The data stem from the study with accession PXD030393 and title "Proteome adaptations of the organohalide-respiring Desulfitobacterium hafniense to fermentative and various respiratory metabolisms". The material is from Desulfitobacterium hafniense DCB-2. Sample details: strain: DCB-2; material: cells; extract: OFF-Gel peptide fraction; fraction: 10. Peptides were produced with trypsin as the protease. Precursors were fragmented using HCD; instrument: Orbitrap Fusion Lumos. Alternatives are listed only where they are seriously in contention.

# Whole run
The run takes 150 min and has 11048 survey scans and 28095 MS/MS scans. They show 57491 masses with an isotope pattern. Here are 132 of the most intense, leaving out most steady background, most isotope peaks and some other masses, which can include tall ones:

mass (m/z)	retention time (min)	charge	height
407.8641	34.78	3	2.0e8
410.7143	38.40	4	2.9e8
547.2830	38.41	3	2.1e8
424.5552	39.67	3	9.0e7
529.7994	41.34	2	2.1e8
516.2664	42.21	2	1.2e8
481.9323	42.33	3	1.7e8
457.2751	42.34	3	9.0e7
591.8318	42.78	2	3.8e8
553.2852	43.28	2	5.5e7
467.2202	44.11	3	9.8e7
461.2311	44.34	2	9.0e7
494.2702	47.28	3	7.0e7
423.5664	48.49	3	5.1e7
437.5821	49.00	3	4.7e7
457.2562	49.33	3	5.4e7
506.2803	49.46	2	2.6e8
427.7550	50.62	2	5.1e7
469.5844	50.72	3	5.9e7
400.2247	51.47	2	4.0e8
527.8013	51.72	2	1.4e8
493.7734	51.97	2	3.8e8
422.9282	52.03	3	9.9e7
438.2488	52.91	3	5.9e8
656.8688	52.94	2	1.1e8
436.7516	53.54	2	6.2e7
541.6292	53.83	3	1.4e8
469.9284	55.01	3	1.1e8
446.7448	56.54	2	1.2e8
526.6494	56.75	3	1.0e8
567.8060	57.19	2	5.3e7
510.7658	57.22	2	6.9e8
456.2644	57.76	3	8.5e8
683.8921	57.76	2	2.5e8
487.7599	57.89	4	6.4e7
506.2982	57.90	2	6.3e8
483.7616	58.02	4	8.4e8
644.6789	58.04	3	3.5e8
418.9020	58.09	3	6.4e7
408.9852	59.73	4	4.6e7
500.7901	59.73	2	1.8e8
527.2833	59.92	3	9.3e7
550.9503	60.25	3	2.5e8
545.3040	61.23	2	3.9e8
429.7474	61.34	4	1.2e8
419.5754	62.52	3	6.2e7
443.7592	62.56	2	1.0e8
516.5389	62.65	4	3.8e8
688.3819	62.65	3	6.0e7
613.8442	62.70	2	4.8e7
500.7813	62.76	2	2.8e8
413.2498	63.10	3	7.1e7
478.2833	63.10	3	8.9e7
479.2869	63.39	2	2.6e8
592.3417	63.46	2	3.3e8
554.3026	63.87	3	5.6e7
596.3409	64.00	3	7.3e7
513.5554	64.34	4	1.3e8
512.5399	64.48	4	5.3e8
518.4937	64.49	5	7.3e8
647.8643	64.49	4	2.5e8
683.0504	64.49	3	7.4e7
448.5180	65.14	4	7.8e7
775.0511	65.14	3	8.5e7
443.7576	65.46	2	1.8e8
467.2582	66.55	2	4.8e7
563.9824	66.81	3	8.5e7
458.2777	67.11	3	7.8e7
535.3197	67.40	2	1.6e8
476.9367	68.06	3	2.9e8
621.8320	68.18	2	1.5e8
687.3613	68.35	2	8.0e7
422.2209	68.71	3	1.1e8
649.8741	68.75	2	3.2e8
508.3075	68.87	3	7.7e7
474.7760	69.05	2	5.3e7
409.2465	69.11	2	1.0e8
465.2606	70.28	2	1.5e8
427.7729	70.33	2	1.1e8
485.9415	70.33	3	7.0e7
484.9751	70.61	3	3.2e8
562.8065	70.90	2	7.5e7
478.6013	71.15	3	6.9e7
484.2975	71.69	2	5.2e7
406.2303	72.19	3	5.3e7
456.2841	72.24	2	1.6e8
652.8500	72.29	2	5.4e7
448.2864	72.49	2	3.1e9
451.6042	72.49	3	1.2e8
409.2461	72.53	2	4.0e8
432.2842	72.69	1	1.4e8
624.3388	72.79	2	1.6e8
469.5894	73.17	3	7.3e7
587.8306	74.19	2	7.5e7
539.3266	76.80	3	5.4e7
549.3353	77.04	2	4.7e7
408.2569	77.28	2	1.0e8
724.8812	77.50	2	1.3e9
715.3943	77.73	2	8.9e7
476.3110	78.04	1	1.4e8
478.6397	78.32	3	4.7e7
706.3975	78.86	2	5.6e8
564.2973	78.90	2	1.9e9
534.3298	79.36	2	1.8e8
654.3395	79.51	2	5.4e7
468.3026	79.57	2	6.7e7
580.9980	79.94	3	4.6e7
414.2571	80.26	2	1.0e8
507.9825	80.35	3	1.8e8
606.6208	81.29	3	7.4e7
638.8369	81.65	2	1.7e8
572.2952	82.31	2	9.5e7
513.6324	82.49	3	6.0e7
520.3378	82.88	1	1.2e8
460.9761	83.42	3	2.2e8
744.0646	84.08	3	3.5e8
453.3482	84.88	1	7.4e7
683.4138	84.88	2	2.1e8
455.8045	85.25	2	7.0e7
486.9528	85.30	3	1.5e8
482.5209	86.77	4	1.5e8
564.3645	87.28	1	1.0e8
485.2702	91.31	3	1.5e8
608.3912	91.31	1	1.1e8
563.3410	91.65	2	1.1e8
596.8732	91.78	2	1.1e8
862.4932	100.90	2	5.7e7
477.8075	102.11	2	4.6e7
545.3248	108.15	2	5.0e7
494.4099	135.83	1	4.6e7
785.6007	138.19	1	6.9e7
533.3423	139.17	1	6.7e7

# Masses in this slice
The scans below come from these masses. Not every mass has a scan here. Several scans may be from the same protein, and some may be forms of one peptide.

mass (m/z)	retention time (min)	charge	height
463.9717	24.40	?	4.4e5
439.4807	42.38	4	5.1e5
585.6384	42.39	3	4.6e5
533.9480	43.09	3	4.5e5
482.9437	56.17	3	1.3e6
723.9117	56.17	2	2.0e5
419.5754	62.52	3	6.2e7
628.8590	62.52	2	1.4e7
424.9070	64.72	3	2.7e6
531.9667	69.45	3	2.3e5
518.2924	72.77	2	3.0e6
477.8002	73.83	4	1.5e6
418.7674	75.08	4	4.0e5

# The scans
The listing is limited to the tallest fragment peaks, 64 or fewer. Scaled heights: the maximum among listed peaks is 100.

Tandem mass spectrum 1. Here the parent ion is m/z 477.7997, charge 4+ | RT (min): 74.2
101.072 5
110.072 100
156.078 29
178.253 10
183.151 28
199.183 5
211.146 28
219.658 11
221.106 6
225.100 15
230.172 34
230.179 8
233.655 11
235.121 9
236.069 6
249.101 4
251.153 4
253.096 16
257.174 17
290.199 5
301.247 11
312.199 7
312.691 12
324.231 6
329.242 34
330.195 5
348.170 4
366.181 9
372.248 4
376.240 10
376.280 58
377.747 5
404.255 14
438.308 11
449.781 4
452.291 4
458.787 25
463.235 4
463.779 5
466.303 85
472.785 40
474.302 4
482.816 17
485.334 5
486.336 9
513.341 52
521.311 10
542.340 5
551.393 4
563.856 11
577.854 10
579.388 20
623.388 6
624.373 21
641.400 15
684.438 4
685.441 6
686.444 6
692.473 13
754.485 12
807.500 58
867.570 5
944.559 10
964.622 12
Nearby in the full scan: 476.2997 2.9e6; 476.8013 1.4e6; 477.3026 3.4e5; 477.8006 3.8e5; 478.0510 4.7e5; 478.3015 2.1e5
Hits:
#1 [TMT6plex]-VHILDHPLIQHK[TMT6plex] [99%]
Peaks accounted for: 101.072 imm. Q, 110.072 imm. H, 183.151 PL-CO internal, 211.146 PL internal, 225.100 DH-CO internal, 230.172 whole tag, 233.655 b2++, 235.121 HP internal, 251.153 HI internal, 253.096 DH internal, 257.174 y2++, 290.199 b3++, 301.247 a1, 312.691 y3-NH3++, 324.231 PLI internal, 329.242 b1, 366.181 LDH internal, 376.280 y1, 377.747 y4++, 404.255 b5++, 438.308 a2, 452.291 PLIQ internal, 463.235 LDHP internal, 463.779 b6-H2O++, 466.303 b2, 472.785 b6++, 474.302 y6-NH3++, 482.816 y6++, 513.341 y2, 521.311 b7++, 551.393 a3, 577.854 b8++, 579.388 b3, 623.388 y3-H2O, 624.373 y3-NH3, 641.400 y3, 692.473 b4, 754.485 y4, 807.500 b5, 867.570 y5, 944.559 b6, 964.622 y6

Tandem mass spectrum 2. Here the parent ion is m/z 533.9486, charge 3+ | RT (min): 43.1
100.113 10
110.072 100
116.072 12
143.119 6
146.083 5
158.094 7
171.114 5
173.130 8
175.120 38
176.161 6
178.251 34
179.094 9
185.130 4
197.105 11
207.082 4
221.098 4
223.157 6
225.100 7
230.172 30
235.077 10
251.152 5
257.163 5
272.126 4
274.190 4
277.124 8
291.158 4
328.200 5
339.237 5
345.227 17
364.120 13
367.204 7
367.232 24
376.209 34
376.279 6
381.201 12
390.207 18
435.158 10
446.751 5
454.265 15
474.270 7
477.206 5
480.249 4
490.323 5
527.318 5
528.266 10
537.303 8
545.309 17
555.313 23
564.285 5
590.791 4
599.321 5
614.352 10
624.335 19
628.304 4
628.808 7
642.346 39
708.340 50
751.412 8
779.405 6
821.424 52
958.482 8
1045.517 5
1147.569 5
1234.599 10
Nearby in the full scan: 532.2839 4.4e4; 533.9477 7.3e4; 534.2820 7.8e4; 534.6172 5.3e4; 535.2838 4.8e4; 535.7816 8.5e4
Hits:
#1 [TMT6plex]-HSTSHLM[Dioxidation]AEAVR [90%]
Peaks accounted for: 110.072 imm. H, 143.119 AV-CO internal, 158.094 y1-NH3, 171.114 AV internal, 175.120 y1, 197.105 SH-CO internal, 207.082 M[Dioxidation]A-CO internal, 223.157 HL-CO internal, 225.100 SH internal, 230.172 whole tag, 235.077 M[Dioxidation]A internal, 251.152 HL internal, 257.163 y2-NH3, 272.126 AEA internal, 274.190 y2, 277.124 LM[Dioxidation] internal, 328.200 y3-NH3, 339.237 a1, 345.227 y3, 364.120 M[Dioxidation]AE internal, 367.232 b1, 381.201 b5-H2O++, 390.207 b5++, 435.158 M[Dioxidation]AEA internal, 446.751 b6++, 454.265 b2, 474.270 y4, 477.206 LM[Dioxidation]AE internal, 527.318 a3, 528.266 b7++, 537.303 b3-H2O, 545.309 y5, 555.313 b3, 614.352 a4, 624.335 b4-H2O, 628.304 b9++, 642.346 b4, 708.340 y6, 751.412 a5, 779.405 b5, 821.424 y7, 958.482 y8, 1045.517 y9

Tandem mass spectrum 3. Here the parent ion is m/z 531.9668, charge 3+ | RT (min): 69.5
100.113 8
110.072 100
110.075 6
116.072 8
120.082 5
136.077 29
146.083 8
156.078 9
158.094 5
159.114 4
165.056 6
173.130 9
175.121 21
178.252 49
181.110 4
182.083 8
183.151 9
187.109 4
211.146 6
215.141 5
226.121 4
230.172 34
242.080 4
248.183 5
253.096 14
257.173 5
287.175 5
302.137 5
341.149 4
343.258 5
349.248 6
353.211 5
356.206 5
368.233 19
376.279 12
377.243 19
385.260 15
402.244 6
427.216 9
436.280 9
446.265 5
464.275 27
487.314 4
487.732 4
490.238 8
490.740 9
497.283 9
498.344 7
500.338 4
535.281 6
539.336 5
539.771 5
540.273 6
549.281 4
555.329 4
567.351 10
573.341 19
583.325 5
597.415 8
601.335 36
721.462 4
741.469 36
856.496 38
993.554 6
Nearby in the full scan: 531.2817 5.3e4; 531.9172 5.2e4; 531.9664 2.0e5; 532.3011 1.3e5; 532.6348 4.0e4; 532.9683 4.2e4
Hits:
#1 [TMT6plex]-FSHHDGSVLPLR [99%]
Peaks accounted for: 110.072 imm. H, 120.082 imm. F, 158.094 y1-NH3, 159.114 SV-CO internal, 175.121 y1, 183.151 LP-CO internal, 187.109 SV internal, 211.146 LP internal, 230.172 whole tag, 253.096 HD internal, 349.248 a1, 368.233 y3-NH3, 377.243 b1, 385.260 y3, 427.216 b5++, 436.280 a2, 446.265 b2-H2O, 464.275 b2, 490.238 b7-H2O++, 490.740 b7-H2O++ iso1, 497.283 y9++, 498.344 y4, 539.771 b8-H2O++, 540.273 b8-H2O++ iso1, 573.341 a3, 583.325 b3-H2O, 597.415 y5, 601.335 b3, 741.469 y7, 856.496 y8, 993.554 y9

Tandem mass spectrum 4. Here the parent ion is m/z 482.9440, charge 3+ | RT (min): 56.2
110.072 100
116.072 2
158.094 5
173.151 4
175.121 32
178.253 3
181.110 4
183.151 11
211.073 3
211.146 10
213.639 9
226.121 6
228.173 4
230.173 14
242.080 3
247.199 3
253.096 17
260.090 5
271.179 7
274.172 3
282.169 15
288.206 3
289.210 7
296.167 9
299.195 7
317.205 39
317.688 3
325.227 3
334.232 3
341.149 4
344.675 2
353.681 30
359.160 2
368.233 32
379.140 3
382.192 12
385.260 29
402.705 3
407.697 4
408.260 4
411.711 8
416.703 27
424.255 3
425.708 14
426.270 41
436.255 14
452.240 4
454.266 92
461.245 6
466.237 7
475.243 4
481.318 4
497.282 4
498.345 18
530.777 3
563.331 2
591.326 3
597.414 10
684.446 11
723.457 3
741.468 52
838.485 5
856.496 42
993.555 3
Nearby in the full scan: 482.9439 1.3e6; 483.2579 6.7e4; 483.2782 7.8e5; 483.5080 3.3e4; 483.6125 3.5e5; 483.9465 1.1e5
Relative to scan 3, this peptide measures about 147.07 Da lighter. Recurring here: that scan's y1, y3, y4, y5, y7, y8, y9 and y9++. Shifted by that mass, divided by the ion's charge: that scan's b2 to 317.205 (b1 here), b3 to 454.266 (b2 here), b5++ to 353.681 (b4++ here).
Hits:
#1 [TMT6plex]-SHHDGSVLPLR [99%]
Peaks accounted for: 110.072 imm. H, 158.094 y1-NH3, 175.121 y1, 183.151 LP-CO internal, 211.146 LP internal, 230.173 whole tag, 242.080 DGS-H2O internal, 253.096 HD internal, 260.090 DGS internal, 271.179 y2-NH3, 288.206 y2, 289.210 a1, 296.167 b3++, 317.205 b1, 344.675 b4-H2O++, 353.681 b4++, 359.160 DGSV internal, 368.233 y3-NH3, 382.192 b5++, 385.260 y3, 416.703 b6-H2O++, 425.708 b6++, 426.270 a2, 436.255 b2-H2O, 454.266 b2, 466.237 b7-H2O++, 475.243 b7++, 481.318 y4-NH3, 497.282 y9++, 498.345 y4, 563.331 a3, 591.326 b3, 597.414 y5, 684.446 y6, 723.457 y7-H2O, 741.468 y7, 838.485 y8-H2O, 856.496 y8, 993.555 y9

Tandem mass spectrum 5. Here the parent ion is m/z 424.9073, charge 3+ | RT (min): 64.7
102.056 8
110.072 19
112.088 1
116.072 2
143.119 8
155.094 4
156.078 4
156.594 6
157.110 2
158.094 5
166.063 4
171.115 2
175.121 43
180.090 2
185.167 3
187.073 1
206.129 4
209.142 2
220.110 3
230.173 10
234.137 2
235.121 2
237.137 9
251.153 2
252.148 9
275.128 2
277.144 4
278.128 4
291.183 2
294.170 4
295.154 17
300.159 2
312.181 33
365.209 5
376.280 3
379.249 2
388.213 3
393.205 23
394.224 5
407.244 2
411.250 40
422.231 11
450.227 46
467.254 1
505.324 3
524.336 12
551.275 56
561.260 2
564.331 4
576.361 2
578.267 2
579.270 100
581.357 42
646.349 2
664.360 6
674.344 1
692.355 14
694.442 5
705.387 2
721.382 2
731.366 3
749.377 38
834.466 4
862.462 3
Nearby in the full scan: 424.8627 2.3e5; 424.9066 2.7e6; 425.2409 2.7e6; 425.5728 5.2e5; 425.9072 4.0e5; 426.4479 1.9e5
Hits:
#1 [TMT6plex]-M[Dioxidation]GELGLVHR [90%]
Peaks accounted for: 102.056 imm. E, 110.072 imm. H, 112.088 imm. R-NH3, 143.119 LG-CO internal, 156.594 y2++, 157.110 y1-H2O, 158.094 y1-NH3, 171.115 LG internal, 175.121 y1, 187.073 GE internal, 206.129 y3++, 209.142 VH-CO internal, 230.173 whole tag, 237.137 VH internal, 291.183 y5++, 294.170 y2-H2O, 295.154 y2-NH3, 300.159 GEL internal, 312.181 y2, 365.209 a1, 393.205 b1, 394.224 y3-NH3, 407.244 GLVH internal, 411.250 y3, 422.231 a2, 450.227 b2, 524.336 y4, 551.275 a3, 561.260 b3-H2O, 564.331 y5-NH3, 579.270 b3, 581.357 y5, 664.360 a4, 674.344 b4-H2O, 692.355 b4, 694.442 y6, 721.382 a5, 731.366 b5-H2O, 749.377 b5, 834.466 a6, 862.462 b6

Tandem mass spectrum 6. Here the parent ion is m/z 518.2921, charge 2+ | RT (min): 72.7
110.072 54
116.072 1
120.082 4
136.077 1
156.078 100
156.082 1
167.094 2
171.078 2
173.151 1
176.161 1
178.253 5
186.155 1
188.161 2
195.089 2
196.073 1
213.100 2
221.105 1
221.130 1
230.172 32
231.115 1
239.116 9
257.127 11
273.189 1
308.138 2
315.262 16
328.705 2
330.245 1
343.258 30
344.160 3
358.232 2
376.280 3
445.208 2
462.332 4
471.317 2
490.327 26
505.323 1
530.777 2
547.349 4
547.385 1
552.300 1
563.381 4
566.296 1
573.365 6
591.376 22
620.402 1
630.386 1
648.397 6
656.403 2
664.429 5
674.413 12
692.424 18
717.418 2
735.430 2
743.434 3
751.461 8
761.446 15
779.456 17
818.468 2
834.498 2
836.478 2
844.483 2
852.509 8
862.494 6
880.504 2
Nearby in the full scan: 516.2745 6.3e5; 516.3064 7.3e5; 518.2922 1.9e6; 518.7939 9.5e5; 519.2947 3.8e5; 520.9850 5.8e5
Hits:
#1 [TMT6plex]-IFTTSTH [99%]
Peaks accounted for: 110.072 imm. H, 120.082 imm. F, 156.078 y1, 230.172 whole tag, 239.116 y2-H2O, 257.127 y2, 315.262 a1, 343.258 b1, 344.160 y3, 445.208 y4, 462.332 a2, 490.327 b2, 563.381 a3, 573.365 b3-H2O, 591.376 b3, 664.429 a4, 674.413 b4-H2O, 692.424 b4, 751.461 a5, 761.446 b5-H2O, 779.456 b5, 852.509 a6, 862.494 b6-H2O, 880.504 b6

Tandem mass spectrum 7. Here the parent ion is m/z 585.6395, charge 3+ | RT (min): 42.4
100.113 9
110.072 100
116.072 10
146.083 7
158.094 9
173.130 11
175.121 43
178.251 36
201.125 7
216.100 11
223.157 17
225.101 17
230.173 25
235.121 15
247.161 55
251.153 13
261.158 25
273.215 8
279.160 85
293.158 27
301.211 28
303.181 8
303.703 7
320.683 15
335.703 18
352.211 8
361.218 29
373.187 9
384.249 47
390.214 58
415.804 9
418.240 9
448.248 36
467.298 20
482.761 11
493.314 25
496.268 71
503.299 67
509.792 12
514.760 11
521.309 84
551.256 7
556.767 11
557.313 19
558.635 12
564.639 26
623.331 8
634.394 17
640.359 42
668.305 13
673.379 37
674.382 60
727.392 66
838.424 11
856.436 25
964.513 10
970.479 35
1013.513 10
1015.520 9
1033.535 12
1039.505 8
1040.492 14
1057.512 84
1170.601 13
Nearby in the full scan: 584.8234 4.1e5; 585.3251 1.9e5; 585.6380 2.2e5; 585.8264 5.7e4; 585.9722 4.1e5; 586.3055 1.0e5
Hits:
#1 [TMT6plex]-AM[Oxidation]HLSNESHISQR [99%]
Peaks accounted for: 110.072 imm. H, 158.094 y1-NH3, 173.130 LS-CO internal, 175.121 y1, 201.125 LS internal, 216.100 SQ internal, 223.157 HL-CO internal, 225.101 SH internal, 230.173 whole tag, 251.153 HL internal, 273.215 a1, 293.158 b3++, 301.211 b1, 303.181 y2, 320.683 y5++, 373.187 y3-NH3, 384.249 b2-CH4SO, 390.214 y3, 448.248 b2, 503.299 y4, 514.760 b7++, 521.309 b3-CH4SO, 557.313 a3, 623.331 y5-NH3, 634.394 b4-CH4SO, 640.359 y5, 727.392 y6, 838.424 y7-H2O, 856.436 y7, 964.513 b7-CH4SO, 970.479 y8, 1039.505 y9-H2O, 1040.492 y9-NH3, 1057.512 y9, 1170.601 y10

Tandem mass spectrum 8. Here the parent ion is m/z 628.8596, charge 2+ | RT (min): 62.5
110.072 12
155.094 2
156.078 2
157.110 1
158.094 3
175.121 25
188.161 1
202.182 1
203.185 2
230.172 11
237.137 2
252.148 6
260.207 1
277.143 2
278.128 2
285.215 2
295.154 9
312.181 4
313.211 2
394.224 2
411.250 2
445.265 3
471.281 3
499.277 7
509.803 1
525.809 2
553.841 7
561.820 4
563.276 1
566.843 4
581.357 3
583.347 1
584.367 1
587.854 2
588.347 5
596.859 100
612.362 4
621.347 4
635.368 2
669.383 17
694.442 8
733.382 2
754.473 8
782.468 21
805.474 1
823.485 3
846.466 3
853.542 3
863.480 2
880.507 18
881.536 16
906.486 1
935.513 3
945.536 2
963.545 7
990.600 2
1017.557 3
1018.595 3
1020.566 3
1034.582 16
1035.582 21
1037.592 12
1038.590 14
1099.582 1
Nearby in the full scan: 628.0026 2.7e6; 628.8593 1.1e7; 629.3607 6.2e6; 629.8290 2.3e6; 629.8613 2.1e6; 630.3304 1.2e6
Against scan 5, this peptide measures about 16.00 Da lighter. Shared peaks include that scan's y1, y2, y3, y5 and y6. Moved by the same mass: that scan's b3 to 563.276, b5 to 733.382, b6 to 846.466.
Hits:
#1 [TMT6plex]-M[Oxidation]GELGLVHR [99%]
Peaks accounted for: 110.072 imm. H, 157.110 y1-H2O, 158.094 y1-NH3, 175.121 y1, 230.172 whole tag, 295.154 y2-NH3, 312.181 y2, 394.224 y3-NH3, 411.250 y3, 499.277 b3-CH4SO, 563.276 b3, 581.357 y5, 596.859 parent-CH4SO++, 612.362 b4-CH4SO, 669.383 b5-CH4SO, 694.442 y6, 733.382 b5, 782.468 b6-CH4SO, 805.474 y7-H2O, 823.485 y7, 846.466 b6, 863.480 y8-NH3, 880.507 y8, 881.536 b7-CH4SO, 945.536 b7, 1018.595 b8-CH4SO

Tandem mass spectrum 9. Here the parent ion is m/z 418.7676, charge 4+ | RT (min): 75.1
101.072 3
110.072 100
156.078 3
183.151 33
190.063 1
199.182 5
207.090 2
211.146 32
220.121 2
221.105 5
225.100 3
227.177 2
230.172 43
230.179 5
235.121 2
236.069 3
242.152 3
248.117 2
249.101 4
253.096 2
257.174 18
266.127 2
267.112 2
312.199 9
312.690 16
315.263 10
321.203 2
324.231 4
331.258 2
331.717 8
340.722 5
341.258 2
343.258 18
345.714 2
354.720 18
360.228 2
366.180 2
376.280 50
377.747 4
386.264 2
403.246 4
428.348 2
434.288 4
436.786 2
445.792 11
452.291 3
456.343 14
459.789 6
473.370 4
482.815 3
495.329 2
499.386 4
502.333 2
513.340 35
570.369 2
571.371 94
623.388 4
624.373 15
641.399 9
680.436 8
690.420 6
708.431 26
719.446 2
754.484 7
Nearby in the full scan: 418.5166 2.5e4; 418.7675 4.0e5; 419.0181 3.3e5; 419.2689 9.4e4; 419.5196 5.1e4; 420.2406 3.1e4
Compared with scan 1, the neutral mass is about 236.13 Da lighter. The peaks in common include that scan's y1, y2, y2++, y3, y4, y4++ and y6++. Moved by the same mass, divided by the ion's charge: that scan's b3 to 343.258 (b1 here), b4 to 456.343 (b2 here), b5 to 571.371 (b3 here), b6 to 708.431 (b4 here), b6++ to 354.720 (b4++ here).
Hits:
#1 [TMT6plex]-ILDHPLIQHK[TMT6plex] [99%]
Peaks accounted for: 101.072 imm. Q, 110.072 imm. H, 183.151 PL-CO internal, 199.182 LI-CO internal, 211.146 PL internal, 225.100 DH-CO internal, 227.177 LI internal, 230.172 whole tag, 235.121 HP internal, 242.152 IQ internal, 253.096 DH internal, 257.174 y2++, 266.127 QH internal, 312.690 y3-NH3++, 315.263 a1, 321.203 y3++, 324.231 PLI internal, 343.258 b1, 345.714 b4-H2O++, 354.720 b4++, 366.180 LDH internal, 376.280 y1, 377.747 y4++, 403.246 b5++, 428.348 a2, 434.288 y5++, 452.291 PLIQ internal, 456.343 b2, 459.789 b6++, 482.815 y6++, 495.329 y2-H2O, 513.340 y2, 571.371 b3, 623.388 y3-H2O, 624.373 y3-NH3, 641.399 y3, 680.436 a4, 690.420 b4-H2O, 708.431 b4, 754.484 y4

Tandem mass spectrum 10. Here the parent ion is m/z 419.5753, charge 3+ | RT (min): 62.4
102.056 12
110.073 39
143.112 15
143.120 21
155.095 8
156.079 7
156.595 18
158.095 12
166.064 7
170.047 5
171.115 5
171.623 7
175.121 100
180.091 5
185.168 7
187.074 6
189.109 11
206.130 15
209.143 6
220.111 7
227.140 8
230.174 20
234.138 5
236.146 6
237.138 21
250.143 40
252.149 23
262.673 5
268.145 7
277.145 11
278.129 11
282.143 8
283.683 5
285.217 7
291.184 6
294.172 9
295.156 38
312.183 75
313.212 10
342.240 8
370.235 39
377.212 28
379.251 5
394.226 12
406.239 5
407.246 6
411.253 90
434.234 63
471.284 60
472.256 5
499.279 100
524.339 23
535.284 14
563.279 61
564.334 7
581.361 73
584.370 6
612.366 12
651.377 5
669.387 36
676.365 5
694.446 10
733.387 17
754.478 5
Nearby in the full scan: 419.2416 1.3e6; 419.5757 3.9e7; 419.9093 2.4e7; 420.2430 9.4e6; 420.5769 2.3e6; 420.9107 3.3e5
The same neutral mass as scan 8, at another charge and at about the same time. Shared peaks include scan 8's b3, b5, y1, y2, y3, y5 and y6.
Hits:
#1 [TMT6plex]-M[Oxidation]GELGLVHR [99%]
Peaks accounted for: 102.056 imm. E, 110.073 imm. H, 143.120 LG-CO internal, 156.595 y2++, 158.095 y1-NH3, 171.115 LG internal, 175.121 y1, 187.074 GE internal, 206.130 y3++, 209.143 VH-CO internal, 230.174 whole tag, 237.138 VH internal, 262.673 y4++, 291.184 y5++, 294.172 y2-H2O, 295.156 y2-NH3, 312.183 y2, 370.235 b2-CH4SO, 377.212 b1, 394.226 y3-NH3, 406.239 a2, 407.246 GLVH internal, 411.253 y3, 434.234 b2, 499.279 b3-CH4SO, 524.339 y4, 535.284 a3, 563.279 b3, 564.334 y5-NH3, 581.361 y5, 612.366 b4-CH4SO, 669.387 b5-CH4SO, 676.365 b4, 694.446 y6, 733.387 b5

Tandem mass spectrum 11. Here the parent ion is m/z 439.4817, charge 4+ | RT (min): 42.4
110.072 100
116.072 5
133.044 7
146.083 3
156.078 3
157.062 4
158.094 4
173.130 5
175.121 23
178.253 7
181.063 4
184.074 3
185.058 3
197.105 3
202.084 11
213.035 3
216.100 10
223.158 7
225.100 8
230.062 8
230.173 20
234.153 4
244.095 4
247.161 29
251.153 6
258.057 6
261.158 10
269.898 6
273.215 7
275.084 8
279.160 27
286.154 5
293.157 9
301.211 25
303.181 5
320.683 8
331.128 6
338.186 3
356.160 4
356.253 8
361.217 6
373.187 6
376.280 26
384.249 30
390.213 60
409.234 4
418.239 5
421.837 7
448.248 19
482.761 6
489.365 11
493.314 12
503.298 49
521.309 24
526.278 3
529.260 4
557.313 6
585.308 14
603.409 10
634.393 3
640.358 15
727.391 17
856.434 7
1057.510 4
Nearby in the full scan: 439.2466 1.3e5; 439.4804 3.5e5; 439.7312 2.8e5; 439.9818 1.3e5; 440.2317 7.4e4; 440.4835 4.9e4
Same neutral mass as scan 7, at another charge and at about the same time. Recurring here: that scan's y2, y3, y4, y5, y5++, y6, y7 and y9.
Hits:
#1 [TMT6plex]-AM[Oxidation]HLSNESHISQR [99%]
Peaks accounted for: 110.072 imm. H, 158.094 y1-NH3, 175.121 y1, 184.074 SN-H2O internal, 197.105 SH-CO internal, 202.084 SN internal, 216.100 SQ internal, 223.158 HL-CO internal, 225.100 SH internal, 230.173 whole tag, 244.095 NE internal, 251.153 HL internal, 273.215 a1, 286.154 y2-NH3, 293.157 b3++, 301.211 b1, 303.181 y2, 320.683 y5++, 331.128 SNE internal, 338.186 HLS internal, 373.187 y3-NH3, 384.249 b2-CH4SO, 390.213 y3, 448.248 b2, 503.298 y4, 521.309 b3-CH4SO, 529.260 y9++, 557.313 a3, 585.308 b3, 634.393 b4-CH4SO, 640.358 y5, 727.391 y6, 856.434 y7, 1057.510 y9

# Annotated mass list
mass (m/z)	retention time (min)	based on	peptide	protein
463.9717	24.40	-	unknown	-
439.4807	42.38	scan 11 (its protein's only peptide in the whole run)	[TMT6plex]-AM[Oxidation]HLSNESHISQR	Sigma54 specific transcriptional regulator, Fis family (B8G009) (rests on one peptide)
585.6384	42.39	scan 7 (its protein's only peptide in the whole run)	[TMT6plex]-AM[Oxidation]HLSNESHISQR	Sigma54 specific transcriptional regulator, Fis family (B8G009) (rests on one peptide)
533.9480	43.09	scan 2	[TMT6plex]-HSTSHLM[Dioxidation]AEAVR	thrS
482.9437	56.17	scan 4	[TMT6plex]-SHHDGSVLPLR	Reductive dehalogenase (B8FVX4)
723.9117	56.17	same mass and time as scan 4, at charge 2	[TMT6plex]-SHHDGSVLPLR	Reductive dehalogenase (B8FVX4)
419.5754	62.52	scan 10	[TMT6plex]-M[Oxidation]GELGLVHR	thrS
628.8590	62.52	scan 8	[TMT6plex]-M[Oxidation]GELGLVHR	thrS
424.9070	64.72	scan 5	[TMT6plex]-M[Dioxidation]GELGLVHR	thrS
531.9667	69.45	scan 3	[TMT6plex]-FSHHDGSVLPLR	Reductive dehalogenase (B8FVX4)
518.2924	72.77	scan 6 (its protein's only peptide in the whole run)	[TMT6plex]-IFTTSTH	gyrA (rests on one peptide)
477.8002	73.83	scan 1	[TMT6plex]-VHILDHPLIQHK[TMT6plex]	upp
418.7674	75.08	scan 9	[TMT6plex]-ILDHPLIQHK[TMT6plex]	upp

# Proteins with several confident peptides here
- Scans 1 and 9: 2 peptides of Uracil phosphoribosyltransferase (upp, B8FZ68). These scans cover residues 4-15 of its 209 residues.
- Scans 2, 5, 8 and 10: 2 peptides of Threonine--tRNA ligase (thrS, B8FZH0). These scans cover residues 74-85 and 355-363 of its 639 residues.
- Scans 3 and 4: 2 peptides of Reductive dehalogenase (Dhaf_0696, B8FVX4). These scans cover residues 129-140 of its 550 residues.